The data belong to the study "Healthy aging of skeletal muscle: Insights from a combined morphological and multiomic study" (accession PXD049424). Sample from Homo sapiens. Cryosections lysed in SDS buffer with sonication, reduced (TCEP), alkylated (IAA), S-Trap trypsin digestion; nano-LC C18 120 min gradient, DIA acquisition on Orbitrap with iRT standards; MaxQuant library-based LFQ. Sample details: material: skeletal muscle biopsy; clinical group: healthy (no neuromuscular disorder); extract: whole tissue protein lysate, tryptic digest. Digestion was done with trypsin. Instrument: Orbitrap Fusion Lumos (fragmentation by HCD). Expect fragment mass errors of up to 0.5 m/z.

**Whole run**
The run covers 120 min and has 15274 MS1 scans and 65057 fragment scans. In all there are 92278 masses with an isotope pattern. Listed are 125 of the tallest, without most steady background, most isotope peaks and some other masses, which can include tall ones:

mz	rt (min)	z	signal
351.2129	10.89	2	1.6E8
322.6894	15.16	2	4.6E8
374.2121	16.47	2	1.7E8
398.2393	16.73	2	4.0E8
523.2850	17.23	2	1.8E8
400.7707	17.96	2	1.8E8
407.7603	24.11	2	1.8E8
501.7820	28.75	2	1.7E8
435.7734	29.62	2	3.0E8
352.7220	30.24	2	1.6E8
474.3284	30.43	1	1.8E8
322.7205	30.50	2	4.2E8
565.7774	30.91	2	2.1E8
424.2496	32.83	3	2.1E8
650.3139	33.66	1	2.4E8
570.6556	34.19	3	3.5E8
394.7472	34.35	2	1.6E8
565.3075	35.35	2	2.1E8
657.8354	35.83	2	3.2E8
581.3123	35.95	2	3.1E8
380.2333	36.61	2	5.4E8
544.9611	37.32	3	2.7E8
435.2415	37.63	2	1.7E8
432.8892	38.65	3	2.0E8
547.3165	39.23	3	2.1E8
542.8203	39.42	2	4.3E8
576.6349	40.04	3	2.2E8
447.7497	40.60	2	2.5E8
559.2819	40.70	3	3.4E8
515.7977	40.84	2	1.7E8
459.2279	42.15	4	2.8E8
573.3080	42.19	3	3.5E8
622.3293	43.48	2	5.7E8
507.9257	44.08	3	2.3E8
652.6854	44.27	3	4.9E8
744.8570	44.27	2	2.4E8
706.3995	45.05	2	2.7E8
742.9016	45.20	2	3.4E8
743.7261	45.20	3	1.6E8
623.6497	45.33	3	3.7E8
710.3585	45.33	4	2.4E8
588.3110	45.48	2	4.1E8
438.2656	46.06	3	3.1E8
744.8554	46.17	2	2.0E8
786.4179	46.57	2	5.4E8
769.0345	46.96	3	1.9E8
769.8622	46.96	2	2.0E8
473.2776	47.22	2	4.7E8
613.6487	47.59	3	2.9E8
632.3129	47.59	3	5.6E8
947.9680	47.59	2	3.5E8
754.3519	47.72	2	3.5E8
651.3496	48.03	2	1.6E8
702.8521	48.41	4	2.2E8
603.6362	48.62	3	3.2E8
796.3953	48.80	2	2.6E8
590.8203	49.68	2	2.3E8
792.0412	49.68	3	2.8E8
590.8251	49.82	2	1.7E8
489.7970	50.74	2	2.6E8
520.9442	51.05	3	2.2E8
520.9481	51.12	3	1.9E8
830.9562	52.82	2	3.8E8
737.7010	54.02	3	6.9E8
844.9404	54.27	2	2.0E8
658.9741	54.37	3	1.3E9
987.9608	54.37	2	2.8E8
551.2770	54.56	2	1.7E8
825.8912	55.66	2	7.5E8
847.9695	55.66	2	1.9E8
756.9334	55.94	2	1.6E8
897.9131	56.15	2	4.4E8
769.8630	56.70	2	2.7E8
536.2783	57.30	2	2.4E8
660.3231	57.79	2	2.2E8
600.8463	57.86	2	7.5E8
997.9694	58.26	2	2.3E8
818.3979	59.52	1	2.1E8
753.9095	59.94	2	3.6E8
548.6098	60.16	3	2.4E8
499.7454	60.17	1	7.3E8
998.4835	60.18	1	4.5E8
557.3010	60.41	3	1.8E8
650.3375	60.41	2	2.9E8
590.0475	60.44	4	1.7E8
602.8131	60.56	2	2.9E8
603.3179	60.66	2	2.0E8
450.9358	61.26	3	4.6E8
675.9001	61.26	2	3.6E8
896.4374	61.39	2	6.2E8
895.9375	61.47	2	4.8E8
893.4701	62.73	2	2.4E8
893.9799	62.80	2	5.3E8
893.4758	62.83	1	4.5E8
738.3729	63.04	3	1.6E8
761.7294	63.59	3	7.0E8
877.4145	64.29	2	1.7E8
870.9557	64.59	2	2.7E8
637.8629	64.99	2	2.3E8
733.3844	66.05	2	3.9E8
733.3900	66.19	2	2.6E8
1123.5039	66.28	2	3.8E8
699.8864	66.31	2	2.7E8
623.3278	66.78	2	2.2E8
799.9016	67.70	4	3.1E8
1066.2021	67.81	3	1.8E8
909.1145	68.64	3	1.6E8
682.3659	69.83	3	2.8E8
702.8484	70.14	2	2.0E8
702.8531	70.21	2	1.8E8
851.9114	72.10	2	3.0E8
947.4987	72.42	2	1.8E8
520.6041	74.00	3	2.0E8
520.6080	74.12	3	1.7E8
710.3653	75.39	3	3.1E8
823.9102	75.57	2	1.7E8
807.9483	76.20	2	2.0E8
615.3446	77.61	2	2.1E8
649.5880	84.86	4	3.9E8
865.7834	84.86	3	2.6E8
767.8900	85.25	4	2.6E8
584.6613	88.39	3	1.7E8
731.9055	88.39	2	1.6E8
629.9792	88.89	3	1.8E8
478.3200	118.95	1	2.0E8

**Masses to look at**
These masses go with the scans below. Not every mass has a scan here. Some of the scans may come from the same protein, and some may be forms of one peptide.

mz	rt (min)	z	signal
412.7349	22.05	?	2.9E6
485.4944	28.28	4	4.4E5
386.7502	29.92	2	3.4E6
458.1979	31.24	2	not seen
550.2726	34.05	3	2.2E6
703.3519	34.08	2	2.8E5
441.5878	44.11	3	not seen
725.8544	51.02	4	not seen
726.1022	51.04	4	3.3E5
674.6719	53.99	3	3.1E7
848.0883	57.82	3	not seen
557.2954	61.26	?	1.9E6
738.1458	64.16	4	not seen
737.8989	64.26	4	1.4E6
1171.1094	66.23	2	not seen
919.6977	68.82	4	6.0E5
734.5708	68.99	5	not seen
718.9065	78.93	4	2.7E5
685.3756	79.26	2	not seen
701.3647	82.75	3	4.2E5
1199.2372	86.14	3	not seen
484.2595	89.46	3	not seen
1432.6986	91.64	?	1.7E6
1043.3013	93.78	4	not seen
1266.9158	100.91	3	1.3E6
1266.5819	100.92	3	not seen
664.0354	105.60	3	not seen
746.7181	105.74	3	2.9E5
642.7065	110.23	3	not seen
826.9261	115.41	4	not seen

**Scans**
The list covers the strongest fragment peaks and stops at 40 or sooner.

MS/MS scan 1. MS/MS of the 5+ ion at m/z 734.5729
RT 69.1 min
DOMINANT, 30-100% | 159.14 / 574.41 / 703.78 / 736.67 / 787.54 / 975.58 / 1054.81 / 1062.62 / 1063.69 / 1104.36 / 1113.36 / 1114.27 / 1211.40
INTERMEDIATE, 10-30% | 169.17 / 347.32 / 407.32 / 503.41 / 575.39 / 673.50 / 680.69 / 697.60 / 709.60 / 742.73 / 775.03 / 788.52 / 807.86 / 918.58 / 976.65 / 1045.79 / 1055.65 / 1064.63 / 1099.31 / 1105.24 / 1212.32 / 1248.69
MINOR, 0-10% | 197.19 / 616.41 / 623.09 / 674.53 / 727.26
Top candidate: LGVHPLSC[Carbamidomethyl]HGWVLGEHGDSSVPVWSGMNVAGVSLK
How sure: highly likely
From: L-lactate dehydrogenase A chain (LDHA, P00338)
Peak identities:
* 159.14 = W immonium
* 347.32 = y3
* 407.32 = b4
* 503.41 = y5
* 574.41 = y6
* 575.39 = y6 13C
* 623.09 = b11++
* 673.50 = y7
* 674.53 = y7 13C
* 680.69 = b19+++
* 709.60 = b20+++
* 742.73 = b21+++
* 775.03 = b22+++
* 787.54 = y8
* 788.52 = y8 13C
* 807.86 = b23+++
* 918.58 = y9
* 975.58 = y10
* 1054.81 = b20-H2O++
* 1062.62 = y11
* 1063.69 = b20++
* 1104.36 = b21-H2O++
* 1113.36 = b21++
* 1211.40 = b23++
* 1248.69 = y12

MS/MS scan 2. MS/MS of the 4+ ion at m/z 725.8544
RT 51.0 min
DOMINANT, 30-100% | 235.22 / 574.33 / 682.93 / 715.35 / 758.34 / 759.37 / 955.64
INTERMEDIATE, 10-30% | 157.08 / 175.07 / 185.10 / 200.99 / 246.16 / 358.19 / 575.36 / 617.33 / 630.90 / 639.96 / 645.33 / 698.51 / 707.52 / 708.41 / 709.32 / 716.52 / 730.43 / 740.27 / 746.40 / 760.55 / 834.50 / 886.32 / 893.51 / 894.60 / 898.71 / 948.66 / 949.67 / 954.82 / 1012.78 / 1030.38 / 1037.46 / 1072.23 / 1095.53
Top candidate: LATDKNDPHLC[Carbamidomethyl]DFIETHYLNEQVK
How sure: almost certain
From: Ferritin heavy chain (FTH1, P02794)
Peak identities:
* 157.08 = a2
* 185.10 = b2
* 246.16 = y2
* 617.33 = y5
* 630.90 = y10++
* 682.93 = y16+++
* 715.35 = y17+++
* 730.43 = y6
* 740.27 = b7-H2O
* 758.34 = b7
* 759.37 = b7 13C
* 893.51 = y7
* 894.60 = y7 13C
* 898.71 = y14++
* 954.82 = y15++
* 1030.38 = y8
* 1072.23 = y17++

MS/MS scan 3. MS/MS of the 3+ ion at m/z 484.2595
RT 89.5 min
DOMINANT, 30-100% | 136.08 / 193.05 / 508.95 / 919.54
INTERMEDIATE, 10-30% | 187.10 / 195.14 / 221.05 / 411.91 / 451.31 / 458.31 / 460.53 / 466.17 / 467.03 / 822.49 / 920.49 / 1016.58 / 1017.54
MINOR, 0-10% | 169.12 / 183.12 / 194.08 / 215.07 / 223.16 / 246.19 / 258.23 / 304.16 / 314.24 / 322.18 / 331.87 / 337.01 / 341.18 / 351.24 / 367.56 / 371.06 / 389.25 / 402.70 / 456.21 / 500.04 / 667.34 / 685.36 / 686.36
Top candidate: AAPPPPPPPPPLESS
How sure: almost certain
From: E3 ubiquitin-protein ligase UBR4 (UBR4, Q5T4S7)
Peak identities:
* 169.12 = b4++
* 193.05 = y2
* 223.16 = b3-NH3
* 304.16 = y3-H2O
* 322.18 = y3
* 402.70 = b9-H2O++
* 411.91 = b9++
* 451.31 = b10-H2O++
* 460.53 = b10++
* 500.04 = b11-H2O++
* 508.95 = b11++
* 822.49 = b9
* 919.54 = b10
* 1016.58 = b11

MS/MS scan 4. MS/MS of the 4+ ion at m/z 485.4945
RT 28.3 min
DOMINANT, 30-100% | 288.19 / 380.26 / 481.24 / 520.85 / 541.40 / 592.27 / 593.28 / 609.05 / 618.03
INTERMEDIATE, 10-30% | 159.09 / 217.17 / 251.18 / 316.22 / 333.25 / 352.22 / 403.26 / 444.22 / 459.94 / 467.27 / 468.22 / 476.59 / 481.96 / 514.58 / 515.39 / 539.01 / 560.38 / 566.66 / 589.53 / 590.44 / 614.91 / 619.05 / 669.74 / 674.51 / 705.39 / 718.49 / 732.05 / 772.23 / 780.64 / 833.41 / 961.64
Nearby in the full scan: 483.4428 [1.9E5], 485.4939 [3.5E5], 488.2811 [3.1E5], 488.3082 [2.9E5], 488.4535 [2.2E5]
Top candidate: [Formyl]-TLHPDLGTDKDKEQWK
How sure: more likely than not
From: L-lactate dehydrogenase A chain (LDHA, P00338), if the peptide is right
Peak identities:
* 159.09 = W immonium
* 316.22 = y2-NH3
* 333.25 = y2
* 352.22 = a3
* 380.26 = b3
* 444.22 = y3-NH3 or y11-H2O+++
* 520.85 = y13+++
* 539.01 = y8++
* 566.66 = y14+++
* 589.53 = y9++
* 592.27 = b5
* 593.28 = b5 13C
* 609.05 = y10-H2O++
* 618.03 = y10++
* 674.51 = y11++
* 705.39 = b6
* 718.49 = y5
* 732.05 = y12++
* 780.64 = y13++
* 833.41 = y6
* 961.64 = y7

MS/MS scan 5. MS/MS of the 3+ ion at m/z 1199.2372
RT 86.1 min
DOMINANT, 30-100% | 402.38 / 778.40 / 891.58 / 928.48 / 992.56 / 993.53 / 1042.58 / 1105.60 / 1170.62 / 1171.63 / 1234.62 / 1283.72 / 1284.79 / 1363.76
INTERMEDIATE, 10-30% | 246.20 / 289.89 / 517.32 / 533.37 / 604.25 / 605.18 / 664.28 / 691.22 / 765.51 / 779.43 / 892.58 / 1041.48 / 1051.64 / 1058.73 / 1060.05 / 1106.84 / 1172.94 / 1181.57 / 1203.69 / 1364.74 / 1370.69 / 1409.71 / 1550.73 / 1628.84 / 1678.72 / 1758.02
Top candidate: GLIDHQTYLELSEQEC[Carbamidomethyl]EWEEITISSSDGVVK as its M+1 isotope
How sure: more likely than not
Also possible: GLIDHQTYLELSEQ[Deamidated]EC[Carbamidomethyl]EWEEITISSSDGVVK, less likely
From: Plectin (PLEC, Q15149)
Peak identities (top candidate):
* 246.20 = y2
* 402.38 = y4
* 517.32 = y5
* 604.25 = y6
* 664.28 = b6
* 691.22 = y7
* 765.51 = b7
* 778.40 = y8
* 779.43 = y8 13C
* 891.58 = y9
* 892.58 = y9 13C
* 928.48 = b8
* 992.56 = y10
* 993.53 = y10 13C
* 1041.48 = b9
* 1105.60 = y11
* 1170.62 = b10
* 1171.63 = b10 13C
* 1234.62 = y12
* 1283.72 = b11
* 1284.79 = b11 13C
* 1363.76 = y13
* 1364.74 = y13 13C
* 1370.69 = b12
* 1678.72 = y15

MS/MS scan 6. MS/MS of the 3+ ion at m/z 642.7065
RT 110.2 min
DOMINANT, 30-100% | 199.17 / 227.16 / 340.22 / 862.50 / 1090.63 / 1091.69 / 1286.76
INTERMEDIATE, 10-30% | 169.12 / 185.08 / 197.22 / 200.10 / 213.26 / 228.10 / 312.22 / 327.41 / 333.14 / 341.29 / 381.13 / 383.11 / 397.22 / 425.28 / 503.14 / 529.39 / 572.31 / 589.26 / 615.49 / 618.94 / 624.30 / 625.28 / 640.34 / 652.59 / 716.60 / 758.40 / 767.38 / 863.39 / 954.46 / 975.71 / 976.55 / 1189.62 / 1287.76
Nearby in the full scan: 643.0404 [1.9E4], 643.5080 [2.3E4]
Top candidate: LLIVSNPVD[Dehydrated]ILTYVAWK
How sure: more likely than not
Also possible: LIIVSNPVD[Dehydrated]ILTYVAWK, less likely; LIIVSNPVDILT[Dehydrated]YVAWK, less likely
From: L-lactate dehydrogenase A chain (LDHA, P00338) (or a close relative)
Peak identities (top candidate):
* 199.17 = a2
* 227.16 = b2
* 312.22 = a3
* 333.14 = y2
* 340.22 = b3
* 503.14 = y4
* 640.34 = b6
* 767.38 = y6
* 862.50 = y7-H2O
* 1090.63 = y9
* 1091.69 = y9 13C
* 1189.62 = y10
* 1286.76 = y11
* 1287.76 = y11 13C

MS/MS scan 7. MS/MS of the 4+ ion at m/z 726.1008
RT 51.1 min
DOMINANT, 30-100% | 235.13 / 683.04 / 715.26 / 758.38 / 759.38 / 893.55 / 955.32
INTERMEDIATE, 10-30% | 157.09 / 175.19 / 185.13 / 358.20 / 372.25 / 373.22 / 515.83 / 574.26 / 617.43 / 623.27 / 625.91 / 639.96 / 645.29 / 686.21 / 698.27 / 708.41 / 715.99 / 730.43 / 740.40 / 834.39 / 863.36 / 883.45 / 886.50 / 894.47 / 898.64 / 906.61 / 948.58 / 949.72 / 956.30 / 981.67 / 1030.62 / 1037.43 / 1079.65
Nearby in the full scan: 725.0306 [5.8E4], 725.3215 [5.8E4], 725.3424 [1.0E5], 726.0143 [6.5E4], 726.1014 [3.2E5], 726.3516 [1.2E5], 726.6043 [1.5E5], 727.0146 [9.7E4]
Top candidate: LATDKNDPHLC[Carbamidomethyl]DFIETHYLNEQVK as its M+1 isotope
How sure: about even
Also possible: LATDKN[Deamidated]DPHLC[Carbamidomethyl]DFIETHYLNEQVK, less likely
The 1 Da shift has two readings: isotope or deamidation.
From: Ferritin heavy chain (FTH1, P02794), if the peptide is right
Peak identities (top candidate):
* 157.09 = a2
* 185.13 = b2
* 373.22 = a4
* 515.83 = y8++
* 617.43 = y5
* 683.04 = y16+++
* 715.26 = y17+++
* 730.43 = y6
* 740.40 = b7-H2O
* 758.38 = b7
* 759.38 = b7 13C
* 834.39 = y20+++
* 893.55 = y7
* 894.47 = y7 13C
* 898.64 = y14++
* 955.32 = y15++
* 1030.62 = y8

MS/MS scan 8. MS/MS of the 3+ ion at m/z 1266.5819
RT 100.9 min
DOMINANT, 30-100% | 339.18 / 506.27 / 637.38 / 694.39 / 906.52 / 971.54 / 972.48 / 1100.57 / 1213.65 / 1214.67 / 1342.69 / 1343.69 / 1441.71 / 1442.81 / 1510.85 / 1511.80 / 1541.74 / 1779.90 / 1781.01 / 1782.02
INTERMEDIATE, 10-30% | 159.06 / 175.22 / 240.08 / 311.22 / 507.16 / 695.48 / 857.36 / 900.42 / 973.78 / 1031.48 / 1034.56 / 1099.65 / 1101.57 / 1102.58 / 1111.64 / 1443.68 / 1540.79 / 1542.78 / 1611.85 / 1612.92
Top candidate: GSDWLGDQDAIHYMTEQAPAAVVELENYGMPFSR
How sure: highly likely
From: Succinate dehydrogenase [ubiquinone] flavoprotein subunit, mitochondrial (SDHA, P31040)
Peak identities:
* 159.06 = W immonium
* 175.22 = y1
* 506.27 = y4
* 507.16 = y4 13C
* 637.38 = y5
* 694.39 = y6
* 857.36 = y7
* 971.54 = y8
* 972.48 = y8 13C
* 1100.57 = y9
* 1101.57 = y9 13C
* 1213.65 = y10
* 1214.67 = y10 13C
* 1342.69 = y11
* 1343.69 = y11 13C
* 1441.71 = y12
* 1442.81 = y12 13C
* 1540.79 = y13
* 1611.85 = y14
* 1612.92 = y14 13C
* 1779.90 = y16
* 1781.01 = y16 13C

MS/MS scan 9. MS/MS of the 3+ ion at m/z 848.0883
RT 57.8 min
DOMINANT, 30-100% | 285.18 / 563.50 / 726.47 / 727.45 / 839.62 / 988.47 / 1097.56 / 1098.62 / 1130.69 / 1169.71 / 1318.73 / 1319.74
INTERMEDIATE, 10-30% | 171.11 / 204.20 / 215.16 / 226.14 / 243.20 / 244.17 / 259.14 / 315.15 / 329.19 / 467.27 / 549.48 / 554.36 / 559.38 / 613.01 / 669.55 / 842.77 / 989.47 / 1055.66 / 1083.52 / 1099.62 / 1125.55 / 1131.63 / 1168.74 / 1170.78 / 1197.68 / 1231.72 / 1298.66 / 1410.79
Top candidate: [Formyl]-WNTEDKVSHVSTGGGASLELLEGK
How sure: about even
From: Phosphoglycerate kinase 1 (PGK1, P00558) (or a close relative), if the peptide is right
Peak identities:
* 204.20 = y2
* 215.16 = b1
* 315.15 = y3-H2O
* 329.19 = b2
* 559.38 = y5
* 563.50 = b9++
* 613.01 = b10++
* 726.47 = b13-H2O++
* 988.47 = b8
* 989.47 = b8 13C
* 1055.66 = y11-H2O
* 1125.55 = b9
* 1130.69 = y12
* 1131.63 = y12 13C
* 1231.72 = y13
* 1318.73 = y14
* 1319.74 = y14 13C

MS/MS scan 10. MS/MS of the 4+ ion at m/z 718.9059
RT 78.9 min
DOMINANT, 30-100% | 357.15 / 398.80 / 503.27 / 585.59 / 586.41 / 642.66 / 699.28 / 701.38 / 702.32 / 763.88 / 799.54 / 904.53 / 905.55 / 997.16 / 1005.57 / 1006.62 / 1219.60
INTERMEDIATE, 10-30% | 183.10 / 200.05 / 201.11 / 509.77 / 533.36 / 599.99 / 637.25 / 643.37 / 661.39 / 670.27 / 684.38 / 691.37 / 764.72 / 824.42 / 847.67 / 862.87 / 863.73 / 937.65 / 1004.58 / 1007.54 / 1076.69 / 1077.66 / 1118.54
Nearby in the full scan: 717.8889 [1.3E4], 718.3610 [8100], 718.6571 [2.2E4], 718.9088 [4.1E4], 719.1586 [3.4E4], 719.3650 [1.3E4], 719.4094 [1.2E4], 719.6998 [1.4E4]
Top candidate: KGIIRPGTAFELLEAQAATGYVIDPIK as its M+1 isotope
How sure: about even
Also possible: KGIIR[Deamidated]PGTAFELLEAQAATGYVIDPIK, less likely
The 1 Da shift has two readings: isotope or deamidation.
From: Plectin (PLEC, Q15149), if the peptide is right
Peak identities (top candidate):
* 357.15 = y3
* 503.27 = y9++
* 533.36 = b15+++
* 585.59 = y5
* 642.66 = b12++
* 684.38 = y6
* 699.28 = b13++
* 763.88 = b14++
* 847.67 = y7
* 862.87 = b16++
* 904.53 = y8
* 1005.57 = y9
* 1006.62 = y9 13C
* 1076.69 = y10

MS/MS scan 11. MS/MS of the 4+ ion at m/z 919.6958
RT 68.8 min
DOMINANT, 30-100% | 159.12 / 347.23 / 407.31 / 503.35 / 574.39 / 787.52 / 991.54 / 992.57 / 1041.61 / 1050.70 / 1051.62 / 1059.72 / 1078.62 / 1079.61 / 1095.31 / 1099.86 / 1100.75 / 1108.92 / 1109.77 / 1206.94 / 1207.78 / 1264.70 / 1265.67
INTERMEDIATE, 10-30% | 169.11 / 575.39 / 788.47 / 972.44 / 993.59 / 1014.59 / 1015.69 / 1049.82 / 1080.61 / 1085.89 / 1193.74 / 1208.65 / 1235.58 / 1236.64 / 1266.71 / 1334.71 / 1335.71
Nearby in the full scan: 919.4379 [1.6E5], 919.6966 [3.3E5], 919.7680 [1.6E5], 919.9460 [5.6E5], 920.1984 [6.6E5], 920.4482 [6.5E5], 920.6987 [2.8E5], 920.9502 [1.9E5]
Top candidate: LGVHPLSC[Trioxidation]HGWVLGEHGDSSVPVWSGM[Oxidation]NVAGVSLK
How sure: less likely
From: L-lactate dehydrogenase A chain (LDHA, P00338), if the peptide is right
Peak identities:
* 159.12 = W immonium
* 347.23 = y3
* 407.31 = b4
* 503.35 = y5
* 574.39 = y6
* 575.39 = y6 13C
* 787.52 = y8
* 788.47 = y8 13C
* 972.44 = b18++
* 991.54 = y10
* 1015.69 = b19++
* 1078.62 = y11
* 1079.61 = y11 13C
* 1108.92 = b21++
* 1206.94 = b23++
* 1235.58 = b11
* 1236.64 = b11 13C
* 1264.70 = y12
* 1334.71 = b12
* 1335.71 = b12 13C

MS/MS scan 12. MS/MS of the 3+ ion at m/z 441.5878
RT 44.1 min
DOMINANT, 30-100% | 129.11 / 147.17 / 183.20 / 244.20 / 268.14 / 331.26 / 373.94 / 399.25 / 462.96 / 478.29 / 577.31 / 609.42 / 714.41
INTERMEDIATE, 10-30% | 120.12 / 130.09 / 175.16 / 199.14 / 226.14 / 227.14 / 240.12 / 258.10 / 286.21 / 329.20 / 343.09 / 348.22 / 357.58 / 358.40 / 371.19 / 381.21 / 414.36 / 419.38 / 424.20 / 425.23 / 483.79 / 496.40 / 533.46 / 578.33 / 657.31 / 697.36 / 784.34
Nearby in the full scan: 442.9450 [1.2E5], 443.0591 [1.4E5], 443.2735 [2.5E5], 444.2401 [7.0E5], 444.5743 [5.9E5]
Top candidate: [Formyl]-EKIPLHVFSPK
How sure: highly likely
From: Isoform 2 of PDZ and LIM domain protein 5 (PDLIM5, Q96HC4-2) (or a close relative)
Peak identities:
* 120.12 = F immonium
* 129.11 = y1-H2O
* 147.17 = y1
* 226.14 = y2-H2O
* 244.20 = y2
* 258.10 = a2
* 268.14 = b2-H2O
* 286.21 = b2
* 331.26 = y3
* 371.19 = a3
* 373.94 = b6++
* 381.21 = b3-H2O
* 399.25 = b3
* 414.36 = y7++ or b7-H2O++
* 462.96 = y8++
* 478.29 = y4
* 496.40 = b4
* 577.31 = y5
* 578.33 = y5 13C
* 609.42 = b5
* 697.36 = y6-NH3
* 714.41 = y6

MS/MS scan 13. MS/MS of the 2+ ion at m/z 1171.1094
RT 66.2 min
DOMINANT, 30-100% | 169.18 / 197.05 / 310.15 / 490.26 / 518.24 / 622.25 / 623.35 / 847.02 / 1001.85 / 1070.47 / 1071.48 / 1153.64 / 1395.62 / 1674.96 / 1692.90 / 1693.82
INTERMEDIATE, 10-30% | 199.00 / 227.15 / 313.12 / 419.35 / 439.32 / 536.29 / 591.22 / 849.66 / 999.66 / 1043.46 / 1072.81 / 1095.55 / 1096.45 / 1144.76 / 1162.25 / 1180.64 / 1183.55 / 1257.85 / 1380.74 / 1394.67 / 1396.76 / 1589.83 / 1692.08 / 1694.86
Top candidate: EPIPVLPTVHYN[Deamidated]MGGIPTNYK
How sure: about even
Also possible: EPIPVLPTVHYNMGGIPTNYK as its M+1 isotope, less likely
The 1 Da shift has two readings: isotope or deamidation.
From: Succinate dehydrogenase [ubiquinone] flavoprotein subunit, mitochondrial (SDHA, P31040), if the peptide is right
Peak identities (top candidate):
* 199.00 = a2
* 227.15 = b2
* 310.15 = y2
* 419.35 = b4-H2O
* 518.24 = b5-H2O
* 536.29 = b5
* 622.25 = y5
* 623.35 = y5 13C
* 847.02 = y15++
* 1001.85 = y18++
* 1095.55 = y10
* 1162.25 = prec-H2O++
* 1395.62 = y12
* 1396.76 = y12 13C
* 1589.83 = b15-NH3
* 1692.90 = y15
* 1693.82 = y15 13C

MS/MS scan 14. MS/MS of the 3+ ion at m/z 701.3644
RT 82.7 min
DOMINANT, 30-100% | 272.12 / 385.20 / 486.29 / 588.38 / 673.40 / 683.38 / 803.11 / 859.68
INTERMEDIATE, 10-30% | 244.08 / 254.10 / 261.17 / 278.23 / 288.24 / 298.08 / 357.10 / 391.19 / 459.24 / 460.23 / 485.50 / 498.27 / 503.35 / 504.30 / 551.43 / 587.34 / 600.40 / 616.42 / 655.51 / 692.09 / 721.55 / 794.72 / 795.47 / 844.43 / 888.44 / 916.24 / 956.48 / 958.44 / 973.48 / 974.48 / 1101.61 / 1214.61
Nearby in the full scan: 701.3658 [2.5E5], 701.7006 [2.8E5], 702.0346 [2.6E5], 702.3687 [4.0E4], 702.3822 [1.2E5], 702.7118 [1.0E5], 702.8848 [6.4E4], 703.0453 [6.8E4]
Top candidate: [Formyl]-DQLIYNLLKEEQTPQNK
How sure: highly likely
From: L-lactate dehydrogenase A chain (LDHA, P00338)
Peak identities:
* 254.10 = b2-H2O
* 261.17 = y2
* 272.12 = b2
* 357.10 = a3
* 385.20 = b3
* 486.29 = y4
* 498.27 = b4
* 551.43 = y9++
* 587.34 = y5
* 655.51 = y11-H2O++
* 721.55 = y12++
* 803.11 = y13++
* 844.43 = y7
* 859.68 = y14++
* 888.44 = b7
* 916.24 = y15++
* 956.48 = y8-NH3
* 973.48 = y8
* 974.48 = y8 13C
* 1101.61 = y9
* 1214.61 = y10

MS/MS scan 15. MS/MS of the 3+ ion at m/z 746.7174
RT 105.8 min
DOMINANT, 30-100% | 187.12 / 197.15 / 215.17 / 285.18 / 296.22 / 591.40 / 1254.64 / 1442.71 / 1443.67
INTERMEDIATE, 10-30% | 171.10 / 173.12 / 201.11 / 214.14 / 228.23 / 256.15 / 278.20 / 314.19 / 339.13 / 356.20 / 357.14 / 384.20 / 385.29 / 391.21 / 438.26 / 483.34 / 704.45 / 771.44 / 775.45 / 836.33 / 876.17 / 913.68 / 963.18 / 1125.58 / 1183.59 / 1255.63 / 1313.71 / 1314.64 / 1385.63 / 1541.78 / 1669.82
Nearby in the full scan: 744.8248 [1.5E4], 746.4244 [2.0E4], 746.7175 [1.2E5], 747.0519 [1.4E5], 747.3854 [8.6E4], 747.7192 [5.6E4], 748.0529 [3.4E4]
Top candidate: ITVVGVGAVGMAC[Glutathione]AISILMK
How sure: highly likely
From: L-lactate dehydrogenase A chain (LDHA, P00338)
Peak identities:
* 187.12 = a2
* 197.15 = b2-H2O
* 215.17 = b2
* 278.20 = y2
* 285.18 = b6++
* 296.22 = b3-H2O or y5++
* 314.19 = b3
* 391.21 = y3
* 591.40 = y5
* 704.45 = y6
* 771.44 = y12++
* 775.45 = y7
* 876.17 = y15-H2O++
* 913.68 = y16++
* 963.18 = y17++
* 1183.59 = y8
* 1254.64 = y9
* 1255.63 = y9 13C
* 1385.63 = y10
* 1442.71 = y11
* 1443.67 = y11 13C
* 1541.78 = y12
* 1669.82 = y14

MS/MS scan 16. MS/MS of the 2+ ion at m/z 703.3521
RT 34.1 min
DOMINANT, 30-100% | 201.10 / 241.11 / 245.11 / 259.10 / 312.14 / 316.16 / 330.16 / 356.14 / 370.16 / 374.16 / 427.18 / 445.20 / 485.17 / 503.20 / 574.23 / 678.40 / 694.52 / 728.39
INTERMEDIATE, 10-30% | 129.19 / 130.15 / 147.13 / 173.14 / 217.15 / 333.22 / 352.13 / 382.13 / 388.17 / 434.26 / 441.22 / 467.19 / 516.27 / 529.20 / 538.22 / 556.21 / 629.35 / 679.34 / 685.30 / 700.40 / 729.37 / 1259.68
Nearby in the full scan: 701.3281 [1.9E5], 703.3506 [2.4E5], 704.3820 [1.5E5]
Top candidate: ERDDLVPFTGEK
How sure: almost certain
From: Tropomodulin-4 (TMOD4, Q9NZQ9)
Peak identities:
* 129.19 = y1-H2O
* 147.13 = y1
* 333.22 = y3
* 434.26 = y4
* 503.20 = y9++
* 516.27 = b4
* 629.35 = b5
* 678.40 = y6
* 679.34 = y6 13C
* 694.52 = prec-H2O++
* 700.40 = a6
* 728.39 = b6
* 729.37 = b6 13C
* 1259.68 = b11

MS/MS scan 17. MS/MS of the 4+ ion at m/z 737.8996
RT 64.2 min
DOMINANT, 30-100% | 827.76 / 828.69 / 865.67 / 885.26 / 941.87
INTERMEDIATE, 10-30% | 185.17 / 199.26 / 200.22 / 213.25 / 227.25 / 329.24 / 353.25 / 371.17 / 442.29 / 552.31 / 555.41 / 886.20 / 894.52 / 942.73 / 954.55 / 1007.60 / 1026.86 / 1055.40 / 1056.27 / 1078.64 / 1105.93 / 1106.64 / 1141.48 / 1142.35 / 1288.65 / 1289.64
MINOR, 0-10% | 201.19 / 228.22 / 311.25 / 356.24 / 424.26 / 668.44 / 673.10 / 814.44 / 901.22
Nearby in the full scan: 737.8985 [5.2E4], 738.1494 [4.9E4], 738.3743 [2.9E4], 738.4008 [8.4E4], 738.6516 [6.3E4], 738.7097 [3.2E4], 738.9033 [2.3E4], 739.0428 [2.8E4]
Top candidate: LLEAQIATGGIIDPEESHRLPVEVAYK
How sure: highly likely
From: Plectin (PLEC, Q15149)
Peak identities:
* 199.26 = a2
* 227.25 = b2
* 356.24 = b3
* 552.31 = y14+++
* 555.41 = b5
* 668.44 = b6
* 827.76 = y14++
* 885.26 = y15++
* 901.22 = y8-NH3
* 941.87 = y16++
* 954.55 = b10
* 1026.86 = y18++
* 1055.40 = y19++
* 1105.93 = y20++
* 1141.48 = y21++

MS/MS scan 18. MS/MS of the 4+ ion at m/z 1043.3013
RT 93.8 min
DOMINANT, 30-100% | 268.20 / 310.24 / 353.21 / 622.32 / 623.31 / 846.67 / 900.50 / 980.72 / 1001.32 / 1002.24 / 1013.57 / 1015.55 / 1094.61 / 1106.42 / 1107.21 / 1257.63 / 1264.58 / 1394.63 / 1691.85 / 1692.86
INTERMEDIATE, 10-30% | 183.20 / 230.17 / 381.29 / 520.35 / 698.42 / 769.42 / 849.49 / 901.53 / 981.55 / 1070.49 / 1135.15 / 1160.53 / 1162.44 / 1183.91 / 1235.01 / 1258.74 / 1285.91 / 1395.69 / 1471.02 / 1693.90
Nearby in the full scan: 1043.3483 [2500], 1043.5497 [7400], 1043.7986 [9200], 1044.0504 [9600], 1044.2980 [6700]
Top candidate: LPGISETAMIFAGVDVTKEPIPVLPTVHYNMGGIPTNYK
How sure: almost certain
From: Succinate dehydrogenase [ubiquinone] flavoprotein subunit, mitochondrial (SDHA, P31040)
Peak identities:
* 183.20 = a2
* 268.20 = b3
* 310.24 = y2
* 381.29 = b4
* 622.32 = y5
* 623.31 = y5 13C
* 698.42 = b7
* 769.42 = b8
* 846.67 = y15++
* 849.49 = y8
* 900.50 = b9
* 901.53 = b9 13C
* 1001.32 = y18++
* 1013.57 = b10
* 1094.61 = y10
* 1106.42 = y20++
* 1160.53 = b11
* 1183.91 = b23++ or b34+++
* 1235.01 = y22++ or y34+++
* 1257.63 = y11
* 1258.74 = y11 13C
* 1394.63 = y12
* 1395.69 = y12 13C
* 1691.85 = y15
* 1692.86 = y15 13C

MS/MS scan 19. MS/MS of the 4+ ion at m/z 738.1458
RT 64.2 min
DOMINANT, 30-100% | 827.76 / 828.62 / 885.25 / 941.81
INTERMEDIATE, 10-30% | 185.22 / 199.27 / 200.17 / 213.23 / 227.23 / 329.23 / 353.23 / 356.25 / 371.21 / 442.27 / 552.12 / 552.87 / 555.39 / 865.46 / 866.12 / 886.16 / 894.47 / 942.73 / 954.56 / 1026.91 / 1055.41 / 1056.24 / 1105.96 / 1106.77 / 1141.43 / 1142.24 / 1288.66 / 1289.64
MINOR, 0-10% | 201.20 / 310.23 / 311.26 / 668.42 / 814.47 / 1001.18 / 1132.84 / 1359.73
Top candidate: not identified

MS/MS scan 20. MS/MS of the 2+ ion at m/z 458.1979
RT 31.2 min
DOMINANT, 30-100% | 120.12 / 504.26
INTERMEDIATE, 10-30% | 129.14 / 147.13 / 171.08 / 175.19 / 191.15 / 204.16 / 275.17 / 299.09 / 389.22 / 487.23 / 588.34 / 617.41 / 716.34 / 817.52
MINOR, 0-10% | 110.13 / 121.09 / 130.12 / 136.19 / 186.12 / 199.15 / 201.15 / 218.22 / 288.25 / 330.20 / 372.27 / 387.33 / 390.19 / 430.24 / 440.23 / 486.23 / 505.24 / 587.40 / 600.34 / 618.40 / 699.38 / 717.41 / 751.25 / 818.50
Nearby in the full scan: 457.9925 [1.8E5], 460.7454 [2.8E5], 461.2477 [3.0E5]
Top candidate: FC[Trioxidation]LDNGAK
How sure: more likely than not
From: Phosphoglycerate kinase 1 (PGK1, P00558), if the peptide is right
Peak identities:
* 129.14 = y1-H2O
* 147.13 = y1
* 201.15 = y2-NH3
* 218.22 = y2
* 275.17 = y3
* 299.09 = b2
* 372.27 = y4-NH3
* 389.22 = y4
* 390.19 = y4 13C
* 486.23 = y5-H2O
* 487.23 = y5-NH3
* 504.26 = y5
* 505.24 = y5 13C
* 600.34 = y6-NH3
* 617.41 = y6
* 618.40 = y6 13C

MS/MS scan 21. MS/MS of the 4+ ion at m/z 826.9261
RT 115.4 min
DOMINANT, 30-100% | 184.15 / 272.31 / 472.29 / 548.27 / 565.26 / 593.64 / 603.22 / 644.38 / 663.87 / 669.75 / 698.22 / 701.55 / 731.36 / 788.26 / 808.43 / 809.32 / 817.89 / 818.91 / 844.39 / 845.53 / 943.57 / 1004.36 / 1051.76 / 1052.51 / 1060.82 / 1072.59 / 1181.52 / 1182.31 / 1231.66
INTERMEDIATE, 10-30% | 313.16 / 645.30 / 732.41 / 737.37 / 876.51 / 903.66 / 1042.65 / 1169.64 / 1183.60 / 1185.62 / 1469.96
Top candidate: unidentified

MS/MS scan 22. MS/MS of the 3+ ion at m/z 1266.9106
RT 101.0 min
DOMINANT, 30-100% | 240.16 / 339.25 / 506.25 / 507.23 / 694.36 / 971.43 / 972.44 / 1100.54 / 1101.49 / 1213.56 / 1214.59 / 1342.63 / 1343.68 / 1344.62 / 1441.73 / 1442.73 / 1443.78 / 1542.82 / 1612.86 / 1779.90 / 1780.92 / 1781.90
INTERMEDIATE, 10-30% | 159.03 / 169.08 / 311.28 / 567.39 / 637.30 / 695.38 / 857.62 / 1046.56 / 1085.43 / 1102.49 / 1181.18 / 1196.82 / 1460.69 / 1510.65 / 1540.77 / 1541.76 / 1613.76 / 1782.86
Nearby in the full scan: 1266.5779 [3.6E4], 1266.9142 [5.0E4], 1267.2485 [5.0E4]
Top candidate: GSDWLGDQDAIHYMTEQAPAAVVELENYGMPFSR as its M+1 isotope
How sure: about even
Also possible: GSDWLGDQ[Deamidated]DAIHYMTEQAPAAVVELENYGMPFSR, less likely; GSDWLGDQDAIHYMTEQAPAAVVELEN[Deamidated]YGMPFSR, less likely
From: Succinate dehydrogenase [ubiquinone] flavoprotein subunit, mitochondrial (SDHA, P31040), if the peptide is right
Peak identities (top candidate):
* 159.03 = W immonium
* 506.25 = y4
* 507.23 = y4 13C
* 637.30 = y5
* 694.36 = y6
* 971.43 = y8
* 972.44 = y8 13C
* 1085.43 = b20-H2O++ or b20-NH3++
* 1100.54 = y9
* 1101.49 = y9 13C
* 1213.56 = y10
* 1342.63 = y11
* 1343.68 = y11 13C
* 1441.73 = y12
* 1540.77 = y13
* 1541.76 = y13 13C
* 1779.90 = y16

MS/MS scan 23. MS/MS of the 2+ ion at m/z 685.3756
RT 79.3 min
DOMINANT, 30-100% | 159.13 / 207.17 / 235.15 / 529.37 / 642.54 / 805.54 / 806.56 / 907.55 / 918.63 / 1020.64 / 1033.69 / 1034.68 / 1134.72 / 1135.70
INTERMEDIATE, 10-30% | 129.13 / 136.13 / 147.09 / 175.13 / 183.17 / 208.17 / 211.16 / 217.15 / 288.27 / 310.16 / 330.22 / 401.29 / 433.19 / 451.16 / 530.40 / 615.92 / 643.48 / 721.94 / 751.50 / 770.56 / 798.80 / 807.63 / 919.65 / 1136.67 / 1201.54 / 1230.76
Top candidate: SFTDLYIQIIR as its M+1 isotope
How sure: more likely than not
Also possible: SFTDLYIQ[Deamidated]IIR, less likely
The 1 Da shift has two readings: isotope or deamidation.
From: Atypical kinase COQ8A, mitochondrial (COQ8A, Q8NI60)
Peak identities (top candidate):
* 136.13 = Y immonium
* 175.13 = y1
* 207.17 = a2
* 217.15 = b2-H2O
* 235.15 = b2
* 288.27 = y2
* 401.29 = y3
* 433.19 = b4-H2O
* 451.16 = b4
* 529.37 = y4
* 530.40 = y4 13C
* 642.54 = y5
* 643.48 = y5 13C
* 805.54 = y6
* 918.63 = y7
* 1033.69 = y8
* 1134.72 = y9

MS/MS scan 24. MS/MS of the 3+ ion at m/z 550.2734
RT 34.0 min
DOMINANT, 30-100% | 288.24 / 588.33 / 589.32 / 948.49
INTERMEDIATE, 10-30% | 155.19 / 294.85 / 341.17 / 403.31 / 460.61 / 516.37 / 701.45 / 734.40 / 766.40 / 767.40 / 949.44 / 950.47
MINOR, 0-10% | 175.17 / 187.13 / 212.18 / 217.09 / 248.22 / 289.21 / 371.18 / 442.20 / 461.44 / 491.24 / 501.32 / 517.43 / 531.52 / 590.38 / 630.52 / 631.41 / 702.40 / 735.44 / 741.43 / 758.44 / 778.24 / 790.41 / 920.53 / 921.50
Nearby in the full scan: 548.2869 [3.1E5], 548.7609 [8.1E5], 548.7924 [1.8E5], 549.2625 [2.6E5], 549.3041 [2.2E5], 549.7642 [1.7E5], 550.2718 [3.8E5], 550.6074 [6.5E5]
Top candidate: DEEKM[Oxidation]EIQEIQLK
How sure: highly likely
From: Tropomyosin alpha-1 chain (TPM1, P09493) (or a close relative)
Peak identities:
* 217.09 = a2
* 630.52 = y5
* 631.41 = b10++
* 741.43 = y6-NH3
* 758.44 = y6
* 778.24 = b6

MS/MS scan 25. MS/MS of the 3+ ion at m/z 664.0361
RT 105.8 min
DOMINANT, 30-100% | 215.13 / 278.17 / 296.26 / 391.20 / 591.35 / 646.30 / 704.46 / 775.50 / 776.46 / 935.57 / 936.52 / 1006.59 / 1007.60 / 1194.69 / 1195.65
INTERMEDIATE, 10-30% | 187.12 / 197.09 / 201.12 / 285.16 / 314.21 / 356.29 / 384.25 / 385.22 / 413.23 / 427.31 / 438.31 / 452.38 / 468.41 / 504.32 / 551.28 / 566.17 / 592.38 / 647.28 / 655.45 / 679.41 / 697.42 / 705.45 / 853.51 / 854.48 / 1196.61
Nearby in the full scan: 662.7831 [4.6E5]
Relative to scan 15, this peptide measures about 248.04 Da lighter. Shared peaks include that scan's b2, b3, b6++, y2, y3, y5, y6 and y7. Moved by the same mass: that scan's y8 to 935.57, y9 to 1006.59, y11 to 1194.69.
Top candidate: ITVVGVGAVGMAC[Carbamidomethyl]AISILMK
How sure: almost certain
From: L-lactate dehydrogenase A chain (LDHA, P00338)
Peak identities:
* 187.12 = a2
* 197.09 = b2-H2O
* 215.13 = b2
* 278.17 = y2
* 285.16 = b6++
* 296.26 = b3-H2O or y5++
* 314.21 = b3
* 391.20 = y3
* 413.23 = b4
* 427.31 = b10++
* 452.38 = b5-H2O
* 468.41 = y8++
* 504.32 = y4
* 551.28 = b6-H2O
* 591.35 = y5
* 592.38 = y5 13C
* 679.41 = b8-H2O
* 697.42 = b8
* 704.46 = y6
* 705.45 = y6 13C
* 775.50 = y7
* 853.51 = b10
* 854.48 = b10 13C
* 935.57 = y8
* 936.52 = y8 13C
* 1006.59 = y9
* 1007.60 = y9 13C
* 1194.69 = y11

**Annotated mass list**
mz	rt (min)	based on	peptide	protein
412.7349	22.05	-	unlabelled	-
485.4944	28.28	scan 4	[Formyl]-TLHPDLGTDKDKEQWK (uncertain)	LDHA, if the peptide is right
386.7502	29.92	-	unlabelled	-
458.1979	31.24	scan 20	FC[Trioxidation]LDNGAK (uncertain)	PGK1, if the peptide is right
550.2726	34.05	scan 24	DEEKM[Oxidation]EIQEIQLK	TPM1 (or a close relative)
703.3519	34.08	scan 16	ERDDLVPFTGEK	TMOD4
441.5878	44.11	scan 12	[Formyl]-EKIPLHVFSPK	PDLIM5 (or a close relative)
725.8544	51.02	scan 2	LATDKNDPHLC[Carbamidomethyl]DFIETHYLNEQVK	FTH1
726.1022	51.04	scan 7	LATDKNDPHLC[Carbamidomethyl]DFIETHYLNEQVK as its M+1 isotope (uncertain)	FTH1, if the peptide is right
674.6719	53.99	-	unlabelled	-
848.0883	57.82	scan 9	[Formyl]-WNTEDKVSHVSTGGGASLELLEGK (only a guess)	PGK1 (or a close relative), if the peptide is right
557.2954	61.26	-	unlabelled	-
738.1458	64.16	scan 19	unlabelled	-
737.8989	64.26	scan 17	LLEAQIATGGIIDPEESHRLPVEVAYK	PLEC
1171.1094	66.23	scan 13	EPIPVLPTVHYN[Deamidated]MGGIPTNYK (only a guess)	SDHA, if the peptide is right
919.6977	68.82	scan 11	LGVHPLSC[Trioxidation]HGWVLGEHGDSSVPVWSGM[Oxidation]NVAGVSLK (only a guess)	LDHA, if the peptide is right
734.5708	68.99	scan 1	LGVHPLSC[Carbamidomethyl]HGWVLGEHGDSSVPVWSGMNVAGVSLK	LDHA
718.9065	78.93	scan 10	KGIIRPGTAFELLEAQAATGYVIDPIK as its M+1 isotope (only a guess)	PLEC, if the peptide is right
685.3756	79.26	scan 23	SFTDLYIQIIR as its M+1 isotope (uncertain)	COQ8A
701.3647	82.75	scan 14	[Formyl]-DQLIYNLLKEEQTPQNK	LDHA
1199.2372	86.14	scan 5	GLIDHQTYLELSEQEC[Carbamidomethyl]EWEEITISSSDGVVK as its M+1 isotope (modification uncertain)	PLEC
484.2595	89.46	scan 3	AAPPPPPPPPPLESS	UBR4
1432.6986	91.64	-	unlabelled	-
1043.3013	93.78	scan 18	LPGISETAMIFAGVDVTKEPIPVLPTVHYNMGGIPTNYK	SDHA
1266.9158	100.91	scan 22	GSDWLGDQDAIHYMTEQAPAAVVELENYGMPFSR as its M+1 isotope (only a guess)	SDHA, if the peptide is right
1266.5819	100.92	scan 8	GSDWLGDQDAIHYMTEQAPAAVVELENYGMPFSR	SDHA
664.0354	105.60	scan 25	ITVVGVGAVGMAC[Carbamidomethyl]AISILMK	LDHA
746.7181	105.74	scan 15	ITVVGVGAVGMAC[Glutathione]AISILMK	LDHA
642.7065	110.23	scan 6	LLIVSNPVD[Dehydrated]ILTYVAWK (site uncertain)	LDHA (or a close relative)
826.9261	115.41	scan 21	unlabelled	-

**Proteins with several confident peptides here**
- Scans 1, 6, 14, 15 and 25: 4 peptides of L-lactate dehydrogenase A chain (LDHA, P00338). These scans cover residues 6-42, 133-149 and 178-212 of its 332 residues. 1 of the peptides could also come from a close relative. Scans 4 and 11 may belong here too.
- Scans 5 and 17: 2 peptides of Plectin (PLEC, Q15149). These scans cover residues 4179-4205 and 4298-4328 of its 4684 residues. Scan 10 may belong here too.
- Scans 8 and 18: 2 peptides of Succinate dehydrogenase [ubiquinone] flavoprotein subunit, mitochondrial (SDHA, P31040). These scans cover residues 129-162 and 380-418 of its 664 residues. Scans 13 and 22 may belong here too.